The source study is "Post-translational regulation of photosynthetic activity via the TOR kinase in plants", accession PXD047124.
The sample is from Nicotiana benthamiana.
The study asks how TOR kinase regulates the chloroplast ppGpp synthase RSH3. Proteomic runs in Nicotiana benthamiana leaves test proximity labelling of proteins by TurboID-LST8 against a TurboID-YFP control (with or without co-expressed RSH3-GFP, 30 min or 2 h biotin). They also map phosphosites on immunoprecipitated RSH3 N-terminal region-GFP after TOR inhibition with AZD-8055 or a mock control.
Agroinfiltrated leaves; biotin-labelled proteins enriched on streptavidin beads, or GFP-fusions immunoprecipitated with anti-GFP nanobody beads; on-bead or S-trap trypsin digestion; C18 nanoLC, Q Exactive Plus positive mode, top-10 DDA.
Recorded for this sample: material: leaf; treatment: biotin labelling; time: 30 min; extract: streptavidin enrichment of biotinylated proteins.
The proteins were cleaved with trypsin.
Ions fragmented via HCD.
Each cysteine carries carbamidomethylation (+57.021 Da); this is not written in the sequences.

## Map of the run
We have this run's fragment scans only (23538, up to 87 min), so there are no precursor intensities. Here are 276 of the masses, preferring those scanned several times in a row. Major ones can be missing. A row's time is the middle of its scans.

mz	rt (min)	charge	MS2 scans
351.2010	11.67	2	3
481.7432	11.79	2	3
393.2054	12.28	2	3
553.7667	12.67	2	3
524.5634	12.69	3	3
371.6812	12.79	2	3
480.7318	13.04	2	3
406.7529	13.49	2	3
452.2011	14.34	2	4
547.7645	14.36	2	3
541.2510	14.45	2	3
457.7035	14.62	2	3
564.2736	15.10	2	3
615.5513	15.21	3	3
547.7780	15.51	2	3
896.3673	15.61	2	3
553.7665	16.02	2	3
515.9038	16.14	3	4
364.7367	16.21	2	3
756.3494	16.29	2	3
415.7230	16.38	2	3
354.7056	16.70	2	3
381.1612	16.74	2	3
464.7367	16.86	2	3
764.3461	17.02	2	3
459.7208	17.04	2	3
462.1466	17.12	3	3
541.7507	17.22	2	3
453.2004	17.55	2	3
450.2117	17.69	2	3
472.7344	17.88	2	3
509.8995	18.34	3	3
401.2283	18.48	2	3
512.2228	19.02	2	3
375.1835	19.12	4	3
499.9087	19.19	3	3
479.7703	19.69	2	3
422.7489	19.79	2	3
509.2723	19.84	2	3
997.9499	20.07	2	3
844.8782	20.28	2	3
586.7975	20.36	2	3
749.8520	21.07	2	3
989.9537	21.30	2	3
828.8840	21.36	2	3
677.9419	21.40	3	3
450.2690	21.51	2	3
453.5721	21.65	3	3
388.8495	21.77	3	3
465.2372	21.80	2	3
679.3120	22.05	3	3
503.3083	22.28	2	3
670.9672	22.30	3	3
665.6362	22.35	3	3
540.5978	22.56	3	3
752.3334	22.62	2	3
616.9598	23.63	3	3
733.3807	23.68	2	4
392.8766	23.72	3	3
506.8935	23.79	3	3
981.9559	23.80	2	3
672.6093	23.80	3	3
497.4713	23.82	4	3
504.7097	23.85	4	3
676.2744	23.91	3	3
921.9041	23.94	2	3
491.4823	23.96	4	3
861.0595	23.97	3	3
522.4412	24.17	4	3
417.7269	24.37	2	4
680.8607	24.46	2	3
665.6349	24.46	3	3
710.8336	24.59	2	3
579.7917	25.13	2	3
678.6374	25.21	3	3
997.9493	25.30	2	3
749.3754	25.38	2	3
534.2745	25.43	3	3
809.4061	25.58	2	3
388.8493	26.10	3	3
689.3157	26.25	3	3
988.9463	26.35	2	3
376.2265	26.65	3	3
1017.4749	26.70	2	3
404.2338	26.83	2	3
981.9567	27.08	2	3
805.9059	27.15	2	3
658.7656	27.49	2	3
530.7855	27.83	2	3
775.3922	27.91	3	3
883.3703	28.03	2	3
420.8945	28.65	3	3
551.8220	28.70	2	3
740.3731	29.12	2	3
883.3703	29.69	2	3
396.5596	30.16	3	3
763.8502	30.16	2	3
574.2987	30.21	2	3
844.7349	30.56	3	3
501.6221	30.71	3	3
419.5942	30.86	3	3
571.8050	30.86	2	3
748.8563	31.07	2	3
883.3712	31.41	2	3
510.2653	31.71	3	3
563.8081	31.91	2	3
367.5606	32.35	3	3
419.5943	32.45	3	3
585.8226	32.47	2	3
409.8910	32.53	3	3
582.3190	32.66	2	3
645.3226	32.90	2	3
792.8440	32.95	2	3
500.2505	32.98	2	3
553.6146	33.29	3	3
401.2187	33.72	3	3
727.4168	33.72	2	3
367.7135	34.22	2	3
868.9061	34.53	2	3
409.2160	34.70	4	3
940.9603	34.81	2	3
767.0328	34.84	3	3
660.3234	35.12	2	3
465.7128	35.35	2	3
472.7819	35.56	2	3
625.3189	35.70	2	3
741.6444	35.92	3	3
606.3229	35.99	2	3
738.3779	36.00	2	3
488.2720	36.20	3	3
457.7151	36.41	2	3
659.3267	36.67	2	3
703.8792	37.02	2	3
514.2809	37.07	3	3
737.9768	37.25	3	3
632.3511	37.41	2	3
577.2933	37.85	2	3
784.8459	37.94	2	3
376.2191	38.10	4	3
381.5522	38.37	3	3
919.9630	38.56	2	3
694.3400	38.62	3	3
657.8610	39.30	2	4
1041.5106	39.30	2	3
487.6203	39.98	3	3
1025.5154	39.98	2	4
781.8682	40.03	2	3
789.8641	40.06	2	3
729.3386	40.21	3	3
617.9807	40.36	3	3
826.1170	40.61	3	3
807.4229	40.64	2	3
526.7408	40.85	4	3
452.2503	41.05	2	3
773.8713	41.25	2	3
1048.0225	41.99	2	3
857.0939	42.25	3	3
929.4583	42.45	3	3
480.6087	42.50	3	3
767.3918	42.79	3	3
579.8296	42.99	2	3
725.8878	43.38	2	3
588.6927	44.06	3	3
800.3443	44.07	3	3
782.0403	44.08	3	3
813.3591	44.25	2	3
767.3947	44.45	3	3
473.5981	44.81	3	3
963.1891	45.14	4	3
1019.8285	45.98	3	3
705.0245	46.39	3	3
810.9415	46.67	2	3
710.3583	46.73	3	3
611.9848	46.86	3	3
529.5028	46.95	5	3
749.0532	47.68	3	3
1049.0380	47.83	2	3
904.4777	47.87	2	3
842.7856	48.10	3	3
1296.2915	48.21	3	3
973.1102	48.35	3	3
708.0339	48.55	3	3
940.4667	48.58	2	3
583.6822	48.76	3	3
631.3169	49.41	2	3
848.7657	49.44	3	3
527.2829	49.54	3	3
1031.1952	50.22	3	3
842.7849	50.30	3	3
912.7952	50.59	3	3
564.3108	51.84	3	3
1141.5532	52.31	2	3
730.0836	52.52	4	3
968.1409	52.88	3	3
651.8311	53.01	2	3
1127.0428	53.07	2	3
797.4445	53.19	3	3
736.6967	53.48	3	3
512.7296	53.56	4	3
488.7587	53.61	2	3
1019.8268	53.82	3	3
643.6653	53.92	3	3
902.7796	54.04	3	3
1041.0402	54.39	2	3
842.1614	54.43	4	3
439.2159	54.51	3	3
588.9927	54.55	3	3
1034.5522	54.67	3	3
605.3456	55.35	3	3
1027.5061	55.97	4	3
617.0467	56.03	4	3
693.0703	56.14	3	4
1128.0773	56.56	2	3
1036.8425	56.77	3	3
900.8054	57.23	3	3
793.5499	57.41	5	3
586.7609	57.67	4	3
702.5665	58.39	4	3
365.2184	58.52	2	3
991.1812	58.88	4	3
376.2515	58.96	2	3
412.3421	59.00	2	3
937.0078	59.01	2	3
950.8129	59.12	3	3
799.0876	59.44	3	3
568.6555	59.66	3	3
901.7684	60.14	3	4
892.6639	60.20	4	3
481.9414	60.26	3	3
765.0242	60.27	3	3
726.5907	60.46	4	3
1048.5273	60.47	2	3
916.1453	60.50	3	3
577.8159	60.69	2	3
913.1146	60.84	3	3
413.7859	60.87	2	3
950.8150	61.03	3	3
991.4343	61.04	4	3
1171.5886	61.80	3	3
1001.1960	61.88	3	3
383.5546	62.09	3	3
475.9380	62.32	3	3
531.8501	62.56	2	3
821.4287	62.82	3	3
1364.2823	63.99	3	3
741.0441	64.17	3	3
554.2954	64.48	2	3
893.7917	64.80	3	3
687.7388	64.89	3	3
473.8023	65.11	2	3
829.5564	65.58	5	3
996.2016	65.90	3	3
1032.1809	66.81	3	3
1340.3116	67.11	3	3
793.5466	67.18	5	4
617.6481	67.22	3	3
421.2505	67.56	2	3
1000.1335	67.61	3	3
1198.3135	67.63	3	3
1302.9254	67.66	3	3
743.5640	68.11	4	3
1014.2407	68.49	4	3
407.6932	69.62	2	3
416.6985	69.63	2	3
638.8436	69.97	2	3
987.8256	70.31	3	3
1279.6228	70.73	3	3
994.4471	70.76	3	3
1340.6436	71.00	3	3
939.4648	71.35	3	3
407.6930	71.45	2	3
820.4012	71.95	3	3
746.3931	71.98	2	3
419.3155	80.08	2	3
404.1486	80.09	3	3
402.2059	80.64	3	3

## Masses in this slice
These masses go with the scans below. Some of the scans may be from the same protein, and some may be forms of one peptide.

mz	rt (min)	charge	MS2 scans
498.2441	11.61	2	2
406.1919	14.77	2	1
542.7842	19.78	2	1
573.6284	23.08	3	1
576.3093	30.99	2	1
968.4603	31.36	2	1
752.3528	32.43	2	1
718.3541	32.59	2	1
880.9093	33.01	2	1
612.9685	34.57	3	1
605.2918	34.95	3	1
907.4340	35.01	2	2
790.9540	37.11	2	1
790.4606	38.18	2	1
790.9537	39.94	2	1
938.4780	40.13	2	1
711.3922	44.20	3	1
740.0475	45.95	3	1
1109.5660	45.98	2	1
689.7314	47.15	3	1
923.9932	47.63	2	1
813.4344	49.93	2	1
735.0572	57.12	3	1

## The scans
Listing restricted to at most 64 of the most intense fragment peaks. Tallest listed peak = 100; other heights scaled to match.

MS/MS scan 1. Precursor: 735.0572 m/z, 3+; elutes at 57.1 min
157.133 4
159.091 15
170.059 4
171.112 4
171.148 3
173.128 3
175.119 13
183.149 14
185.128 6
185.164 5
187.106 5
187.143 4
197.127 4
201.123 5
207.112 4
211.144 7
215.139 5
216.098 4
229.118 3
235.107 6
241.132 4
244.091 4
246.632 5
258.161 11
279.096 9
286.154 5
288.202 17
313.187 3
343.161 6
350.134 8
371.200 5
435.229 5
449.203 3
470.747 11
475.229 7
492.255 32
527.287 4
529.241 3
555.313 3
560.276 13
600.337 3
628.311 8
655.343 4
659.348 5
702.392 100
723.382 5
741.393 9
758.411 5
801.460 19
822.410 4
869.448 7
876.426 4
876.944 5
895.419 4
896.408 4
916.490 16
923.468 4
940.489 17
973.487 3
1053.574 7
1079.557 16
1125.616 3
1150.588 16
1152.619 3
Ranking: {"WVGGEVIQAIAYDVPIPGYR": 0.99}
Source protein: Alpha-1,4 glucan phosphorylase (LOC104215145, A0A1U7VA08, Nicotiana sylvestris)
Annotation: y6 at 702.39, y4 at 492.26, y7 at 801.46, b9 at 940.49, y8 at 916.49, y10 at 1150.59, y9 at 1079.56, imm. W at 159.09, internal-PI-CO at 183.15, y1 at 175.12, a2 at 258.16, internal-YD at 279.10, b7 at 741.39, internal-AYD at 350.13, b6 at 628.31, internal-PI at 211.14, y4-NH3 at 475.23, b10 at 1053.57, b8 at 869.45, internal-AY at 235.11, internal-VGGE at 343.16, internal-AI at 185.13, y12-NH3²⁺ at 659.35, b2 at 286.15, internal-EV-CO at 201.12, b7-H2O at 723.38, y4²⁺ at 246.63, internal-AI-CO at 157.13, internal-AY-CO at 207.11, internal-GGE at 244.09, b9-NH3 at 923.47, internal-VP at 197.13, internal-EV at 229.12, b5 at 529.24, internal-IQA at 313.19, internal-AYDV at 449.20

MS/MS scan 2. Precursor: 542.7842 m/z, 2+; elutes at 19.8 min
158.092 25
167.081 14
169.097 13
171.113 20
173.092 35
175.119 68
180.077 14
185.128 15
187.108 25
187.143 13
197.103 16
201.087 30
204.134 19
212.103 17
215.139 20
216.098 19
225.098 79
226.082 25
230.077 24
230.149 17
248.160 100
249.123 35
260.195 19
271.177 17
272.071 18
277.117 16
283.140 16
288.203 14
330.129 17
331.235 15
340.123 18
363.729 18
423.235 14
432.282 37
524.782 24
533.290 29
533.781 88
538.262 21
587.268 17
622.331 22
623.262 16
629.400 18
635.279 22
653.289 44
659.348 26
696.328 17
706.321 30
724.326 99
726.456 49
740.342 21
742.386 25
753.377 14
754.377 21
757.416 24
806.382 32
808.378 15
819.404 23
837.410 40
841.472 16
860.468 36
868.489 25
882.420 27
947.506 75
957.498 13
Ranking: {"HSEALDAITK": 0.99}
Source protein: phosphoenolpyruvate carboxylase (LOC104214281, A0A1U7VK74, Nicotiana sylvestris)
Annotation: y2 at 248.16, b7 at 724.33, p-H2O²⁺ at 533.78, b2 at 225.10, y9 at 947.51, b6 at 653.29, b8 at 837.41, y4 at 432.28, y8 at 860.47, b7-H2O at 706.32, b8-H2O at 819.40, b6-H2O at 635.28, b5 at 538.26, internal-IT at 215.14, y2-H2O at 230.15, a7 at 696.33, a2 at 197.10, internal-AL at 185.13, internal-IT-CO at 187.14
Further peaks fit a co-eluting peptide: AEEMAQTFR (2+), giving y1 at 175.12, b2 at 201.09, b3 at 330.13, y3 at 423.24, y5 at 622.33, y6 at 753.38, y7 at 882.42

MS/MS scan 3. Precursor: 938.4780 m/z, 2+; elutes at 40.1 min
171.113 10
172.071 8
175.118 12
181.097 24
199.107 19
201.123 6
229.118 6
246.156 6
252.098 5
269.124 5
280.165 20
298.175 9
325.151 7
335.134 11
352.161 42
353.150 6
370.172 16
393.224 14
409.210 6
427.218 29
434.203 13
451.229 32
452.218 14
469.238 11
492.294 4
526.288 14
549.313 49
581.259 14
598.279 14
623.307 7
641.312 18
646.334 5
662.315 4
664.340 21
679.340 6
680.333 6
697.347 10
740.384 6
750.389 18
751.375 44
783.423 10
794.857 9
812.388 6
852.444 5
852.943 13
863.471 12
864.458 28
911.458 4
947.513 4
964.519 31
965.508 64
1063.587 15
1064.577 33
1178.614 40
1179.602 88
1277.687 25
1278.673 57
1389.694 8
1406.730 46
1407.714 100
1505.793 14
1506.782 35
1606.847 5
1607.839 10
Ranking: {"GNPTVEVDVTLSN[Deamidated]GVFAR": 0.99}
Source protein: phosphopyruvate hydratase (LOC104215959, A0A1U7VQN7, Nicotiana sylvestris)
Annotation: y13 at 1407.71, y11 at 1179.60, y9 at 965.51, y12 at 1278.67, y5 at 549.31, y7 at 751.38, b4-H2O at 352.16, y14 at 1506.78, y10 at 1064.58, b5-H2O at 451.23, internal-PTVE at 427.22, y8 at 864.46, internal-PT-H2O at 181.10, y6 at 664.34, internal-PTV-H2O at 280.17, internal-PT at 199.11, internal-PTVEVD at 641.31, b4 at 370.17, internal-PTVEV at 526.29, b5-NH3 at 452.22, b6-NH3 at 581.26, b6 at 598.28, y3 at 393.22, y16²⁺ at 852.94, y1 at 175.12, b5 at 469.24, y15 at 1607.84, b7 at 697.35, internal-PT-CO at 171.11, internal-PTV at 298.18, y13-H2O at 1389.69, b2 at 172.07, internal-TV at 201.12, b4-NH3 at 353.15, internal-VE at 229.12, y2 at 246.16, b8 at 812.39, b7-NH3 at 680.33, b7-H2O at 679.34, b3 at 269.12, b3-NH3 at 252.10, b9 at 911.46, y4 at 492.29

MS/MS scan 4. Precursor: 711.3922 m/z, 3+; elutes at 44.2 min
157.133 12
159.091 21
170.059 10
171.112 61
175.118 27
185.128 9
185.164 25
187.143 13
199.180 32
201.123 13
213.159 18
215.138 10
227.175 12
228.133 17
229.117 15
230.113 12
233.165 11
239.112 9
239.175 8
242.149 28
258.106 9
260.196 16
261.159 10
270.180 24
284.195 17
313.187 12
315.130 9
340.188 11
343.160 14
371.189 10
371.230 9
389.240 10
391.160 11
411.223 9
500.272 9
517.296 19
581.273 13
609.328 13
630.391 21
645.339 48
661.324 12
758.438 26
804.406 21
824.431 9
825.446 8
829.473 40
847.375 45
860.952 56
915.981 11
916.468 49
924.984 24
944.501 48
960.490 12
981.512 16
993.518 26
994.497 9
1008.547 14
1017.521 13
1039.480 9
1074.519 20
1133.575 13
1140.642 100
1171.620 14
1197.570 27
Ranking: {"VAIQLNDTHPTLAIPELMR": 0.99}
Source protein: Alpha-1,4 glucan phosphorylase (LOC104215145, A0A1U7VA08, Nicotiana sylvestris)
Annotation: y10 at 1140.64, b2 at 171.11, y15²⁺ at 860.95, y16-NH3²⁺ at 916.47, y5 at 645.34, y1 at 175.12, y16²⁺ at 924.98, y14²⁺ at 804.41, b3 at 284.20, y17²⁺ at 981.51, internal-LND at 343.16, internal-AIQ at 313.19, internal-IPE at 340.19, y16-H2O²⁺ at 915.98, internal-AIPE at 411.22

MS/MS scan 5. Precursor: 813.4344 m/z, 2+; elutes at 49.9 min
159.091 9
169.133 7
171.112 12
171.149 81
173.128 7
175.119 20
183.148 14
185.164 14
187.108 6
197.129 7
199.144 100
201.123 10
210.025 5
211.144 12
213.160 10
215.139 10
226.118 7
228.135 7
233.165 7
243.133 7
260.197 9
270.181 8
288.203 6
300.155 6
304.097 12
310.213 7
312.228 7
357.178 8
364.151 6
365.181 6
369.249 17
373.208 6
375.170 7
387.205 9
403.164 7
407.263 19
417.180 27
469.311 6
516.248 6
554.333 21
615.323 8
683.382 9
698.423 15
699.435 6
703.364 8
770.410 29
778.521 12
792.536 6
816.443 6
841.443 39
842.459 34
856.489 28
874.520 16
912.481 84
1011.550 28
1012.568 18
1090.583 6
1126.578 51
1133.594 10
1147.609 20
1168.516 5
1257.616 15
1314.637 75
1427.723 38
Ranking: {"VVIGMDVAASEFFLK": 0.99}
Source protein: a variant or close relative of phosphopyruvate hydratase (LOC104215959, A0A1U7VQN7, Nicotiana sylvestris)
Annotation: b2 at 199.14, y8 at 912.48, a2 at 171.15, y12 at 1314.64, y10 at 1126.58, y7 at 841.44, y13 at 1427.72, y6 at 770.41, y9 at 1011.55, internal-IGMD at 417.18, y4 at 554.33, y3 at 407.26, b4 at 369.25, y11 at 1257.62, internal-VI-CO at 185.16, internal-GMD at 304.10, internal-IG at 171.11, internal-VI at 213.16, y2 at 260.20, y5 at 683.38, internal-VIG at 270.18, internal-DVAA at 357.18, b6 at 615.32, b3 at 312.23, internal-GMDV at 403.16, internal-SEF at 364.15

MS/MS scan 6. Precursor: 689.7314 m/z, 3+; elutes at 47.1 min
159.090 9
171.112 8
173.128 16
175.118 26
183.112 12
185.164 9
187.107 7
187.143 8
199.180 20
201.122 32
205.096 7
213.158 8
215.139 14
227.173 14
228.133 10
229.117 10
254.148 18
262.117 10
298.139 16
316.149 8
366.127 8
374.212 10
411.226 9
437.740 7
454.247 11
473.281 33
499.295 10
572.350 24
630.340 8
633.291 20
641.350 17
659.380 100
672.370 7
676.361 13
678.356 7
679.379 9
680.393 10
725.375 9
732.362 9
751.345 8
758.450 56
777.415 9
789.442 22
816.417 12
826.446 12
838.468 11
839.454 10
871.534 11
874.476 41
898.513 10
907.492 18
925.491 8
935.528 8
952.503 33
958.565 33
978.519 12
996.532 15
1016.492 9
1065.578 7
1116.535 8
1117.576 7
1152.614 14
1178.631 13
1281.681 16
Ranking: {"LSAPPTLTGSAISLVSVVQAR": 0.99}
Source protein: Dolichyl-diphosphooligosaccharide--protein glycosyltransferase 48 kDa subunit (LOC104248945, A0A1U7YNN8, Nicotiana sylvestris)
Annotation: y6 at 659.38, y7 at 758.45, y4 at 473.28, y9 at 958.57, b2 at 201.12, y1 at 175.12, y5 at 572.35, b10-H2O at 907.49, b3-H2O at 254.15, a2 at 173.13, b11 at 996.53, internal-TL at 215.14, b13-H2O at 1178.63, b11-H2O at 978.52, b2-H2O at 183.11, b9 at 838.47, y8 at 871.53, b7 at 680.39, y3 at 374.21, y18²⁺ at 898.51, internal-VQ at 228.13, internal-LV-CO at 185.16, b10 at 925.49, internal-LV at 213.16, internal-TL-CO at 187.14, internal-VS at 187.11

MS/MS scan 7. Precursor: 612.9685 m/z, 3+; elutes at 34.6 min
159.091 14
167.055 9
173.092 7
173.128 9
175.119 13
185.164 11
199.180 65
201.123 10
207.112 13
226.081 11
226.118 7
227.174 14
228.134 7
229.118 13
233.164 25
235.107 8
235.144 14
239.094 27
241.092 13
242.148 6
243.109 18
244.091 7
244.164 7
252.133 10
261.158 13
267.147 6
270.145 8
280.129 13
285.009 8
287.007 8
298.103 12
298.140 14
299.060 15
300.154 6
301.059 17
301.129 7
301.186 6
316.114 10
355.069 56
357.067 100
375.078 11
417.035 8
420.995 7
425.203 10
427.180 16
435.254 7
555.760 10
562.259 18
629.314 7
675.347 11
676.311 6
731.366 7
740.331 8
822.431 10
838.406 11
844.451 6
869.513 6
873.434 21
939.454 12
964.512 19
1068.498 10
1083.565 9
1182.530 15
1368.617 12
Ranking: unassigned

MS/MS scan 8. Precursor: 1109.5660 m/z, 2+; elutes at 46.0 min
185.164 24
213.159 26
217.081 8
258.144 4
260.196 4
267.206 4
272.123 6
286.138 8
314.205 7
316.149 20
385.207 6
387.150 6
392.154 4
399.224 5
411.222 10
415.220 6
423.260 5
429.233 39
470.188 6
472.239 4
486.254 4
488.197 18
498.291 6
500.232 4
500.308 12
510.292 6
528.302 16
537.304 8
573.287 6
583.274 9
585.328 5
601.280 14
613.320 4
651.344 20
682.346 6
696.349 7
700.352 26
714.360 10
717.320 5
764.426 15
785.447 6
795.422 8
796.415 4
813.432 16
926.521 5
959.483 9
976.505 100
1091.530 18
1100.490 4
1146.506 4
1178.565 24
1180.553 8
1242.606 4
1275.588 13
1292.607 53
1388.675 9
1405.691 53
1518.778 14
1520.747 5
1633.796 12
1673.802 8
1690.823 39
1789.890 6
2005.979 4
Ranking: unassigned

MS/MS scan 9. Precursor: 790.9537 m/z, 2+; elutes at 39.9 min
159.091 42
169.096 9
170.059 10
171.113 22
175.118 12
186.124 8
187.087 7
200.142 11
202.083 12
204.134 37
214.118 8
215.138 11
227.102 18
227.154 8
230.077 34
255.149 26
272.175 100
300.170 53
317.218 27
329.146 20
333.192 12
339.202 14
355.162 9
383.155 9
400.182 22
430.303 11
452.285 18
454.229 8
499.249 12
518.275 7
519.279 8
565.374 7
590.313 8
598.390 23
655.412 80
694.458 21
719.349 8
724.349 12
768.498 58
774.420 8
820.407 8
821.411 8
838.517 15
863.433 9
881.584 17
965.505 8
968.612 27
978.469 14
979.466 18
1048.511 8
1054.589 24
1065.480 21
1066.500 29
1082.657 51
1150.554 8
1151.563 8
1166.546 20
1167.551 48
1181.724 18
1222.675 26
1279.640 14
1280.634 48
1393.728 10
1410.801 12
Ranking: {"AVN[Deamidated]NVNSIIGPALIGK": 0.60, "AVNN[Deamidated]VNSIIGPALIGK": 0.40}
The fragments leave the site open.
Source protein: phosphopyruvate hydratase (LOC104215959, A0A1U7VQN7, Nicotiana sylvestris)
Annotation, taking the likeliest candidate: y7 at 655.41, y8 at 768.50, y11 at 1082.66, y2 at 204.13, y10 at 968.61, y3 at 317.22, y6 at 598.39, b2 at 171.11, b4 at 400.18, internal-VN[Deamidated]N at 329.15, y12 at 1181.72, internal-PALIG at 452.29, y9 at 881.58, internal-IGPA at 339.20, b5 at 499.25, y14 at 1410.80, y4 at 430.30, b4-NH3 at 383.16, b10-H2O at 965.51, y2-H2O at 186.12

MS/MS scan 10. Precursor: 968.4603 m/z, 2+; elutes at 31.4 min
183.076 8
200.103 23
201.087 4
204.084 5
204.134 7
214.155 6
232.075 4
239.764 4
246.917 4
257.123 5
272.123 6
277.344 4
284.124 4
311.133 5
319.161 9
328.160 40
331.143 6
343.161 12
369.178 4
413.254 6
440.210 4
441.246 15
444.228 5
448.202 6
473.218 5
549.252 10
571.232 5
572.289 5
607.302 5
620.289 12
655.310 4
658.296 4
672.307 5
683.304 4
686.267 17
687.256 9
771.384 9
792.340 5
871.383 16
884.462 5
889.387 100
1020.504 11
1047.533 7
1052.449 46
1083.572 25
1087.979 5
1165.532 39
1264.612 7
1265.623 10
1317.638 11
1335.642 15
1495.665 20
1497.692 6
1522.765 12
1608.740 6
Ranking: {"AQQICAVLYPGDATEN[Deamidated]GK": 0.99}
Source protein: Alpha-1,4 glucan phosphorylase (LOC104215145, A0A1U7VA08, Nicotiana sylvestris)
Annotation: y9 at 889.39, y10 at 1052.45, b3 at 328.16, y11 at 1165.53, b2 at 200.10, y14 at 1495.67, y9-H2O at 871.38, b4 at 441.25, y13 at 1335.64, y6 at 620.29, y13-H2O at 1317.64, y5 at 549.25, y12 isotope at 1265.62, b7 at 771.38, y3 at 319.16, b2-NH3 at 183.08, y12 at 1264.61, b9 at 1047.53, y2 at 204.13, internal-CAV at 331.14, y4 at 448.20, y15 at 1608.74, internal-QQ at 257.12, b6 at 672.31, y8 at 792.34, internal-PGDATE at 571.23, internal-ICAV at 444.23, b3-NH3 at 311.13, internal-QICA at 473.22, b8 at 884.46, internal-CA at 232.08

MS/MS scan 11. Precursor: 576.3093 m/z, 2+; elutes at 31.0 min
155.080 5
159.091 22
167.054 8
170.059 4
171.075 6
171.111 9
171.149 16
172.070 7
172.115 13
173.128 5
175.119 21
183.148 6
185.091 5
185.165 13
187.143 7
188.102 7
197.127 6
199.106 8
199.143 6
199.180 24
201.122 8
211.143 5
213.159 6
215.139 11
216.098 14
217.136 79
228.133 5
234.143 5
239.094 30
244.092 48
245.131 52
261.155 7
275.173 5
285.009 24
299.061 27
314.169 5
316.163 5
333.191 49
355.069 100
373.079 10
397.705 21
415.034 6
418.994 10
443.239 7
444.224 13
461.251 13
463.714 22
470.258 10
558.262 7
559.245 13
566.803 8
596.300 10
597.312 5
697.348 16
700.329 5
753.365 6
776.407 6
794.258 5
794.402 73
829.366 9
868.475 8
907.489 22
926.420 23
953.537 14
Ranking: {"MILPTGASSFK": 0.70}
Source protein: phosphopyruvate hydratase (LOC104215959, A0A1U7VQN7, Nicotiana sylvestris), if the peptide is right
Annotation: a2 at 217.14, y8 at 794.40, b2 at 245.13, y9 at 907.49, y8²⁺ at 397.71, y7 at 697.35, internal-GAS at 216.10, y6 at 596.30

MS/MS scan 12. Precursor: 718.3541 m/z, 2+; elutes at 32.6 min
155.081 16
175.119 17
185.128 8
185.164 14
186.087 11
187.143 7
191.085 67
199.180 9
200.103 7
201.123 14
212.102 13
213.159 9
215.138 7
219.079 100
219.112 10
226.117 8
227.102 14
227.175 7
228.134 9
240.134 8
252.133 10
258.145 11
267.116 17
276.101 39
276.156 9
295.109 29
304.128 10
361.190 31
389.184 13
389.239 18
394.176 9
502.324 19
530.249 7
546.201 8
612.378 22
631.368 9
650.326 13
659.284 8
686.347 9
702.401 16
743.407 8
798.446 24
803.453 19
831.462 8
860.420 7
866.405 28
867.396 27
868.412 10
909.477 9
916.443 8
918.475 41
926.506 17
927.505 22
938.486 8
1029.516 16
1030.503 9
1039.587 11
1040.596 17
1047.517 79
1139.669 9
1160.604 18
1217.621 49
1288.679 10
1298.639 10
Ranking: {"M[Oxidation]AGIEDTAELLEK": 0.99}
Source protein: phosphoenolpyruvate carboxylase (LOC104214281, A0A1U7VK74, Nicotiana sylvestris)
Annotation: b2 at 219.08, y9 at 1047.52, a2 at 191.09, y11 at 1217.62, y8 at 918.48, b3 at 276.10, a4 at 361.19, y7 at 803.45, y4 at 502.32, y10 at 1160.60, y3 at 389.24, y9-H2O at 1029.52, y6 at 702.40, b2-CH4SO at 155.08, b3-CH4SO at 212.10, b4 at 389.18, y2-H2O at 258.15, y9-NH3 at 1030.50, y5 at 631.37, internal-LL-CO at 199.18, y2 at 276.16, internal-LL at 227.18

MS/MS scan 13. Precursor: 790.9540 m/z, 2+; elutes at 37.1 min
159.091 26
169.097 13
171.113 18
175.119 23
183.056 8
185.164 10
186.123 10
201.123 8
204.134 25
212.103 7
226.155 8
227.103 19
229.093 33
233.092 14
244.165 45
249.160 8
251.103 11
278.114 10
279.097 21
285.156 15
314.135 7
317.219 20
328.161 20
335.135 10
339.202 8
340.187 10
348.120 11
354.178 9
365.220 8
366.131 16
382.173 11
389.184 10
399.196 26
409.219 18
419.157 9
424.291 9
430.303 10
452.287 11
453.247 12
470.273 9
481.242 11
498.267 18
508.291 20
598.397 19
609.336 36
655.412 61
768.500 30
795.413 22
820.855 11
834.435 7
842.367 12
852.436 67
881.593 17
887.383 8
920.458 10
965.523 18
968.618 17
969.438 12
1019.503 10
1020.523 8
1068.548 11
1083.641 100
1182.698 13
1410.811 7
Ranking: {"AVNNVN[Deamidated]SIIGPALIGK": 0.99}
Source protein: phosphopyruvate hydratase (LOC104215959, A0A1U7VQN7, Nicotiana sylvestris)
Annotation: y11 at 1083.64, y7 at 655.41, internal-NN at 229.09, y8 at 768.50, b4 at 399.20, y2 at 204.13, y3 at 317.22, internal-VNN at 328.16, y6 at 598.40, b5 at 498.27, b2 at 171.11, y10 at 968.62, y9 at 881.59, b3 at 285.16, internal-PA at 169.10, y12 at 1182.70, b4-NH3 at 382.17, internal-PALIG at 452.29, b5-NH3 at 481.24, y4 at 430.30, y2-H2O at 186.12, a5 at 470.27, internal-IGPA at 339.20, internal-SI at 201.12, y14 at 1410.81

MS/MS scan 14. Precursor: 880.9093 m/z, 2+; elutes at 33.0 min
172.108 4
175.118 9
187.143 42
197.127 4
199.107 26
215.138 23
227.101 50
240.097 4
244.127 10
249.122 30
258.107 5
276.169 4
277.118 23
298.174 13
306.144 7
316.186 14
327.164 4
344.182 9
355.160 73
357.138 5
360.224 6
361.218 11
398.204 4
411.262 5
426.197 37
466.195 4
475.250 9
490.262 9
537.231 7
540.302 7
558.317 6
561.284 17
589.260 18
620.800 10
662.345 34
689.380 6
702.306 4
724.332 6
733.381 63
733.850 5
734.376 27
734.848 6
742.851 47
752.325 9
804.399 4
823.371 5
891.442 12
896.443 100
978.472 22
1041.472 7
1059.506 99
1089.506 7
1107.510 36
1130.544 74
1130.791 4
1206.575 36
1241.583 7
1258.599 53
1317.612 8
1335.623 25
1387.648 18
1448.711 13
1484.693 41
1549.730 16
Ranking: no peptide assigned

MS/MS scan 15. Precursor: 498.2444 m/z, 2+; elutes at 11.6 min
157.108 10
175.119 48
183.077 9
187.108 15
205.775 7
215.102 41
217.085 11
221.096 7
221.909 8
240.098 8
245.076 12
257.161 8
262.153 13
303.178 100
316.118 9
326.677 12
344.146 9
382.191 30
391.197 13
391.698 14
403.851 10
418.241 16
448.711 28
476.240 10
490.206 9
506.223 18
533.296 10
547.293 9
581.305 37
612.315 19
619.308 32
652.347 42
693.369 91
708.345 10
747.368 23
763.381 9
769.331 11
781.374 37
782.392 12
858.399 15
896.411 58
Ranking: {"VDEAYKDR": 0.99}
Source protein: Alpha-1,4 glucan phosphorylase (LOC104215145, A0A1U7VA08, Nicotiana sylvestris)
Annotation: y7 at 896.41, y1 at 175.12, y5 at 652.35, b2 at 215.10, y4 at 581.31, y6-H2O²⁺ at 382.19, y7²⁺ at 448.71, y3 at 418.24, a2 at 187.11, y6²⁺ at 391.20, y5²⁺ at 326.68, internal-DE at 245.08, internal-DE-CO at 217.09, y1-H2O at 157.11, y6-H2O at 763.38, b3 at 344.15

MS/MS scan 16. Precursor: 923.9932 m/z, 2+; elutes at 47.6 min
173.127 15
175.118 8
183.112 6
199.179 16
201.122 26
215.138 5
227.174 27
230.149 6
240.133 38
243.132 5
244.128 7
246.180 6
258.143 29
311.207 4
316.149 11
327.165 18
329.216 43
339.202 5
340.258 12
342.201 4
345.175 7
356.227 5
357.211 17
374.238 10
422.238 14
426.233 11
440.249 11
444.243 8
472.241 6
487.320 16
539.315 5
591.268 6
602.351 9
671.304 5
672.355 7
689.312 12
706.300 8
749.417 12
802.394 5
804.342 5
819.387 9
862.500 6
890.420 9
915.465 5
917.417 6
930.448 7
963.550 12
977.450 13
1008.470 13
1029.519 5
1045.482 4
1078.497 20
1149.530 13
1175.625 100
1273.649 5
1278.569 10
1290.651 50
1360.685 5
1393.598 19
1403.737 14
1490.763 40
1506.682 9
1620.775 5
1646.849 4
Ranking: {"VTGVSIDPDTLFDIQVK": 0.99}
Source protein: Alpha-1,4 glucan phosphorylase (LOC104215145, A0A1U7VA08, Nicotiana sylvestris)
Annotation: y10 at 1175.63, y11 at 1290.65, a4 at 329.22, y13 at 1490.76, b3-H2O at 240.13, b3 at 258.14, b2 at 201.12, b4 at 357.21, y4 at 487.32, a2 at 173.13, y12 at 1403.74, internal-PDTLFD at 689.31, y6 at 749.42, y8 at 963.55, internal-SID at 316.15, b5-H2O at 426.23, y3 at 374.24, y5 at 602.35, b5 at 444.24, internal-TGVS at 345.18, internal-GVS at 244.13, b7 at 672.36, y7 at 862.50, b2-H2O at 183.11, a3 at 230.15, y2 at 246.18, b4-H2O at 339.20, b6-H2O at 539.32, y3-H2O at 356.23, internal-TL at 215.14, y15 at 1646.85

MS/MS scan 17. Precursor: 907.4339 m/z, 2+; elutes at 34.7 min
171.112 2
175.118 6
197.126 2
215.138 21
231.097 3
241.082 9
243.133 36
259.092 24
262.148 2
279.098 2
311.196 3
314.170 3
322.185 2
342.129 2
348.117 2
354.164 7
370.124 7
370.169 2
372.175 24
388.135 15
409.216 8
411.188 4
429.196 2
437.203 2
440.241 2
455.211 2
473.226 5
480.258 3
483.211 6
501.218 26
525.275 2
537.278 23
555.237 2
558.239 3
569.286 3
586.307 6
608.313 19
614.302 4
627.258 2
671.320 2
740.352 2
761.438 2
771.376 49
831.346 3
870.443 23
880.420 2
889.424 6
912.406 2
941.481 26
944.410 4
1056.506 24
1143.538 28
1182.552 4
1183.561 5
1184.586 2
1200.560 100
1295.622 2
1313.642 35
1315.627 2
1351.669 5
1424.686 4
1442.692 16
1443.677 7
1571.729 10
Ranking: {"IEEELGSDAVYAGASFR": 0.99}
Source protein: phosphopyruvate hydratase (LOC104215959, A0A1U7VQN7, Nicotiana sylvestris)
Annotation: y12 at 1200.56, y7 at 771.38, b2 at 243.13, y13 at 1313.64, y11 at 1143.54, b4 at 501.22, y9 at 941.48, b3 at 372.18, y10 at 1056.51, internal-EE at 259.09, y8 at 870.44, y5 at 537.28, a2 at 215.14, y6 at 608.31, y14 at 1442.69, internal-EEE at 388.14, y15 at 1571.73, internal-EE-H2O at 241.08, y3 at 409.22, b3-H2O at 354.16, internal-EEE-H2O at 370.12, a5 at 586.31, y1 at 175.12, b4-H2O at 483.21, y12-H2O isotope at 1183.56, a4 at 473.23, y12-H2O at 1182.55, y14-H2O at 1424.69, b5 at 614.30, b9 at 944.41, internal-EE-CO at 231.10, y4 at 480.26, y13-H2O at 1295.62, y2 at 322.19, b6 at 671.32, internal-EELG at 429.20, internal-LG at 171.11

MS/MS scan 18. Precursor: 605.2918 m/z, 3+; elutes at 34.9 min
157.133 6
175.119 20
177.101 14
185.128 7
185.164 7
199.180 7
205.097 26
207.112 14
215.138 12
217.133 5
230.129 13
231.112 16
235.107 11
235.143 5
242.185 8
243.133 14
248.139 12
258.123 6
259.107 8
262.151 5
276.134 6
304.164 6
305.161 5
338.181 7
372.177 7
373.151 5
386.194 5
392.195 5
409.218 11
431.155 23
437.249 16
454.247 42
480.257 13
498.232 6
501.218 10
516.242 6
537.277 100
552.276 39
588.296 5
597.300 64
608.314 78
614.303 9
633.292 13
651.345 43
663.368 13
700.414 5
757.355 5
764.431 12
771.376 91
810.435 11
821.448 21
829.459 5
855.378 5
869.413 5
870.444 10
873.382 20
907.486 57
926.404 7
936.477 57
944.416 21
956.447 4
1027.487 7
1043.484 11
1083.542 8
The same neutral mass as scan 17, in a different charge state and at about the same time. The peaks in common include that scan's b9, y1, y3, y4, y5, y6, y7 and y8.
Ranking: {"IEEELGSDAVYAGASFR": 0.99}
Source protein: phosphopyruvate hydratase (LOC104215959, A0A1U7VQN7, Nicotiana sylvestris)
Annotation: y5 at 537.28, y7 at 771.38, y6 at 608.31, b9 at 944.42, y1 at 175.12, b8 at 873.38, b2 at 243.13, internal-YA-CO at 207.11, y4 at 480.26, a2 at 215.14, b10 at 1043.48, internal-YA at 235.11, y3 at 409.22, b4 at 501.22, y8 at 870.44, b5 at 614.30, b9-H2O at 926.40, b3 at 372.18, y2-NH3 at 305.16, b8-H2O at 855.38, y3-NH3 at 392.20, y7²⁺ at 386.19

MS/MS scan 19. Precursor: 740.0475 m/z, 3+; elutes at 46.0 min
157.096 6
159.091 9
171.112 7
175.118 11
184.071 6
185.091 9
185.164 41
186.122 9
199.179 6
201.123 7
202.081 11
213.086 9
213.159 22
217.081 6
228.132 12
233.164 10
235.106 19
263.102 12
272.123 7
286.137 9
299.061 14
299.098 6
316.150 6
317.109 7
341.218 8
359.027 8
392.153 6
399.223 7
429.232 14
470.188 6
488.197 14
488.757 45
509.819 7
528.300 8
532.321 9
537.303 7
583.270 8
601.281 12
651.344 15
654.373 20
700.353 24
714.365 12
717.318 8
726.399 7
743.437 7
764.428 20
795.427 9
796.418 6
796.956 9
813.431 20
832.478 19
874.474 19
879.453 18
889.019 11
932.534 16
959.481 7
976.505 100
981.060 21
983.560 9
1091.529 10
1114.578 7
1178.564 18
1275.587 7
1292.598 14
Ranking: no peptide assigned

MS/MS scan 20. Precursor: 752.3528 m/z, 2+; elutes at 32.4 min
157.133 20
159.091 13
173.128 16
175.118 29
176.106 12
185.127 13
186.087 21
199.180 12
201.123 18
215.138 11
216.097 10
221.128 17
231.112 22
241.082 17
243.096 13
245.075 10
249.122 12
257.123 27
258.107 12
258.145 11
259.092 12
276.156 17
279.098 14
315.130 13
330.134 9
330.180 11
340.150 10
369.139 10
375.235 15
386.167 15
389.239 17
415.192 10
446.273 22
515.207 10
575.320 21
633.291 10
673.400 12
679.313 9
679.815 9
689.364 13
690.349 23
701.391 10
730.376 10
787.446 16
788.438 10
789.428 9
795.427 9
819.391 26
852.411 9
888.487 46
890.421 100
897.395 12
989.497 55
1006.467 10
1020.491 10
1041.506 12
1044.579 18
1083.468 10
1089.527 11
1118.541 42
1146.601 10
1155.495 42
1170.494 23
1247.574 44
Ranking: {"AGQEEVAEDWLEK": 0.99}
Source protein: Alpha-1,4 glucan phosphorylase (LOC104215145, A0A1U7VA08, Nicotiana sylvestris)
Annotation: y7 at 890.42, y8 at 989.50, y10 at 1247.57, y9 at 1118.54, b3 at 257.12, y6 at 819.39, y5 at 690.35, y4 at 575.32, y2 at 276.16, y3 at 389.24, b4 at 386.17, imm. W at 159.09, internal-GQE at 315.13, y2-H2O at 258.15, b5 at 515.21, b4-NH3 at 369.14, y11-NH3²⁺ at 679.82, y11-H2O²⁺ at 679.31
Further peaks fit a co-eluting peptide: AICIVHNETATGVTNNLATVR (3+), giving y1 at 175.12, b2 at 185.13, y3 at 375.24, y4 at 446.27, y6 at 673.40, y7 at 787.45, y8 at 888.49, y10 at 1044.58

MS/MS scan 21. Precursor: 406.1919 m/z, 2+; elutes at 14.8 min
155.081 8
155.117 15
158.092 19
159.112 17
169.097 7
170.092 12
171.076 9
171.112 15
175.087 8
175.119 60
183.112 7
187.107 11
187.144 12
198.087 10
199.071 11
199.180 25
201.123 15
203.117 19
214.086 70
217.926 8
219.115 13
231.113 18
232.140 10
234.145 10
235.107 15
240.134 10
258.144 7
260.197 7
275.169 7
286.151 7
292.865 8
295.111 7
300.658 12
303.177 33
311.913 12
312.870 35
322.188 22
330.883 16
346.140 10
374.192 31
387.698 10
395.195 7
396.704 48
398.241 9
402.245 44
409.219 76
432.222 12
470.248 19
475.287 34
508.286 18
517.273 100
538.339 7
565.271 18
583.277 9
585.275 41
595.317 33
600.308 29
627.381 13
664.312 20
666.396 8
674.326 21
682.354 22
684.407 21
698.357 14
Ranking: {"FM[Oxidation]DVAGR": 0.99}
Source protein: Monosaccharide-sensing protein 2-like (LOC104243026, A0A1U7YCD7, Nicotiana sylvestris)
Annotation: y5 at 517.27, y1 at 175.12, y4 at 402.25, y3 at 303.18, p-CH4SO²⁺ at 374.19, y6-CH4SO at 600.31, y6 at 664.31, y1-NH3 at 158.09, b2-CH4SO at 231.11, y2 at 232.14, b3-CH4SO at 346.14, y3-NH3 at 286.15, b2 at 295.11
Further peaks fit a co-eluting peptide: KGPAAIQK (2+), giving b6 at 538.34, y6 at 627.38, b7 at 666.40, y7 at 684.41

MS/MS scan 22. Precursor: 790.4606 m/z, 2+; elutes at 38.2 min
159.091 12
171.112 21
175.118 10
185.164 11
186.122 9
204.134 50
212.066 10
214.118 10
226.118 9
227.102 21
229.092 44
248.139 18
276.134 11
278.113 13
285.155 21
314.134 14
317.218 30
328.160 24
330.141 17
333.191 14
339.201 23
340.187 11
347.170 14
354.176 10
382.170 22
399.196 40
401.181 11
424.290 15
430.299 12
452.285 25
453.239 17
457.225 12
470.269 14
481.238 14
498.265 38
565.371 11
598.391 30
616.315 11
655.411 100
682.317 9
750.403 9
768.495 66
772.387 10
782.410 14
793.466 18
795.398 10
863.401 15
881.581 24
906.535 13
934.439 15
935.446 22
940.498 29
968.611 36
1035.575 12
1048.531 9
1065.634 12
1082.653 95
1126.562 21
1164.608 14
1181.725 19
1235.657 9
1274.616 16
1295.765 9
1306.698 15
Compared with scan 13, the neutral mass is about 0.99 Da lighter. Recurring here: scan 13's y2, y3, y4, y6, y7, y8, y9 and y10. Shifted by that mass: that scan's y11 to 1082.65, y12 to 1181.73.
Ranking: {"AVNNVNSIIGPALIGK": 0.99}
Source protein: phosphopyruvate hydratase (LOC104215959, A0A1U7VQN7, Nicotiana sylvestris)
Annotation: y7 at 655.41, y11 at 1082.65, y8 at 768.50, y2 at 204.13, internal-NN at 229.09, b4 at 399.20, b5 at 498.27, y10 at 968.61, y3 at 317.22, y6 at 598.39, internal-PALIG at 452.29, internal-VNN at 328.16, y9 at 881.58, internal-IGPA at 339.20, b4-NH3 at 382.17, b3 at 285.16, b2 at 171.11, y12 at 1181.73, a5 at 470.27, b5-NH3 at 481.24, y4 at 430.30, y11-NH3 at 1065.63, b8-NH3 at 795.40, internal-VN at 214.12, y13 at 1295.77, b7-NH3 at 682.32, y2-H2O at 186.12, internal-GPA at 226.12

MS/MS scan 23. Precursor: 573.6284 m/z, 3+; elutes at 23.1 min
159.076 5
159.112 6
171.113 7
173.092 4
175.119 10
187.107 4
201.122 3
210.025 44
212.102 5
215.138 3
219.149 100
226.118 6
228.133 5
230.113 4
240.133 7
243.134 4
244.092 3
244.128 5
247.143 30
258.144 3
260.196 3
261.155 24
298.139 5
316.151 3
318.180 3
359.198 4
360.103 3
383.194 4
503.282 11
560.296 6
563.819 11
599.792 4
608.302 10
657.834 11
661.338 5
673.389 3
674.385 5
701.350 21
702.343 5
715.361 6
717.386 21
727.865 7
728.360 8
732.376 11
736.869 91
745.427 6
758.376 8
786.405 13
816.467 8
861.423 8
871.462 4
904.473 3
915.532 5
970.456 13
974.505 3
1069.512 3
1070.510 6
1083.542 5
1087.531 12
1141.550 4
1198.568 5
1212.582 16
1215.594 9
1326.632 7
Ranking: {"FVASVQSERPDLENK": 0.99}
Source protein: Alpha-1,4 glucan phosphorylase (LOC104215145, A0A1U7VA08, Nicotiana sylvestris)
Annotation: a2 at 219.15, y13²⁺ at 736.87, b2 at 247.14, y2 at 261.16, y12²⁺ at 701.35, y14²⁺ at 786.41, y9 at 1087.53, y11²⁺ at 657.83, y4 at 503.28, y10²⁺ at 608.30, y10 at 1215.59, y13-NH3²⁺ at 728.36, y13-H2O²⁺ at 727.87, internal-VAS-H2O at 240.13, internal-VA at 171.11, y9-NH3 at 1070.51, internal-SV-CO at 159.11, y6 at 715.36, internal-AS at 159.08, y2-NH3 at 244.13, b7-NH3 at 702.34, internal-VQ at 228.13, b11-H2O²⁺ at 599.79, internal-LE at 243.13, y7 at 871.46, internal-SV at 187.11, internal-VAS at 258.14, b3 at 318.18, internal-EN at 244.09, internal-LE-CO at 215.14

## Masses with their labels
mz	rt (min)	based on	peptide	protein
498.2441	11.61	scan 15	VDEAYKDR	Alpha-1,4 glucan phosphorylase (A0A1U7VA08)
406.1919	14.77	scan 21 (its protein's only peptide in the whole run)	FM[Oxidation]DVAGR	Monosaccharide-sensing protein 2-like (A0A1U7YCD7) (rests on one peptide)
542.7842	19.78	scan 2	HSEALDAITK	phosphoenolpyruvate carboxylase (A0A1U7VK74)
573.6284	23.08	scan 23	FVASVQSERPDLENK	Alpha-1,4 glucan phosphorylase (A0A1U7VA08)
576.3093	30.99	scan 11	MILPTGASSFK (uncertain)	phosphopyruvate hydratase (A0A1U7VQN7), if the peptide is right
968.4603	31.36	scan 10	AQQICAVLYPGDATEN[Deamidated]GK	Alpha-1,4 glucan phosphorylase (A0A1U7VA08)
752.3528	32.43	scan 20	AGQEEVAEDWLEK	Alpha-1,4 glucan phosphorylase (A0A1U7VA08)
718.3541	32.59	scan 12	M[Oxidation]AGIEDTAELLEK	phosphoenolpyruvate carboxylase (A0A1U7VK74)
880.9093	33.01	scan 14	no label	-
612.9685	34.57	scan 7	no label	-
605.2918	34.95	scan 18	IEEELGSDAVYAGASFR	phosphopyruvate hydratase (A0A1U7VQN7)
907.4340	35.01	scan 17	IEEELGSDAVYAGASFR	phosphopyruvate hydratase (A0A1U7VQN7)
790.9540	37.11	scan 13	AVNNVN[Deamidated]SIIGPALIGK	phosphopyruvate hydratase (A0A1U7VQN7)
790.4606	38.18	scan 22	AVNNVNSIIGPALIGK	phosphopyruvate hydratase (A0A1U7VQN7)
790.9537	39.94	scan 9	AVN[Deamidated]NVNSIIGPALIGK (site uncertain)	phosphopyruvate hydratase (A0A1U7VQN7)
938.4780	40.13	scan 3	GNPTVEVDVTLSN[Deamidated]GVFAR	phosphopyruvate hydratase (A0A1U7VQN7)
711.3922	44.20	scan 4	VAIQLNDTHPTLAIPELMR	Alpha-1,4 glucan phosphorylase (A0A1U7VA08)
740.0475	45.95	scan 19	no label	-
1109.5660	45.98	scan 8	no label	-
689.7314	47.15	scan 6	LSAPPTLTGSAISLVSVVQAR	Dolichyl-diphosphooligosaccharide--protein glycosyltransferase 48 kDa subunit (A0A1U7YNN8)
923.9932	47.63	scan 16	VTGVSIDPDTLFDIQVK	Alpha-1,4 glucan phosphorylase (A0A1U7VA08)
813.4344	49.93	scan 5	VVIGMDVAASEFFLK	a variant or close relative of phosphopyruvate hydratase (A0A1U7VQN7)
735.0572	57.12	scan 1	WVGGEVIQAIAYDVPIPGYR	Alpha-1,4 glucan phosphorylase (A0A1U7VA08)

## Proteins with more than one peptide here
- Scans 1, 4, 10, 15, 16, 20 and 23: 7 peptides of Alpha-1,4 glucan phosphorylase (LOC104215145, A0A1U7VA08, Nicotiana sylvestris). These scans cover residues 177-189, 220-239, 278-295, 336-354, 413-427, 557-573 and 796-803 of its 842 residues.
- Scans 2 and 12: 2 peptides of phosphoenolpyruvate carboxylase (LOC104214281, A0A1U7VK74, Nicotiana sylvestris). These scans cover residues 59-71 and 553-562 of its 1045 residues.
- Scans 3, 5, 9, 13, 17, 18 and 22: 4 peptides of phosphopyruvate hydratase (LOC104215959, A0A1U7VQN7, Nicotiana sylvestris) or of its close relatives. Scan 11 may belong here too.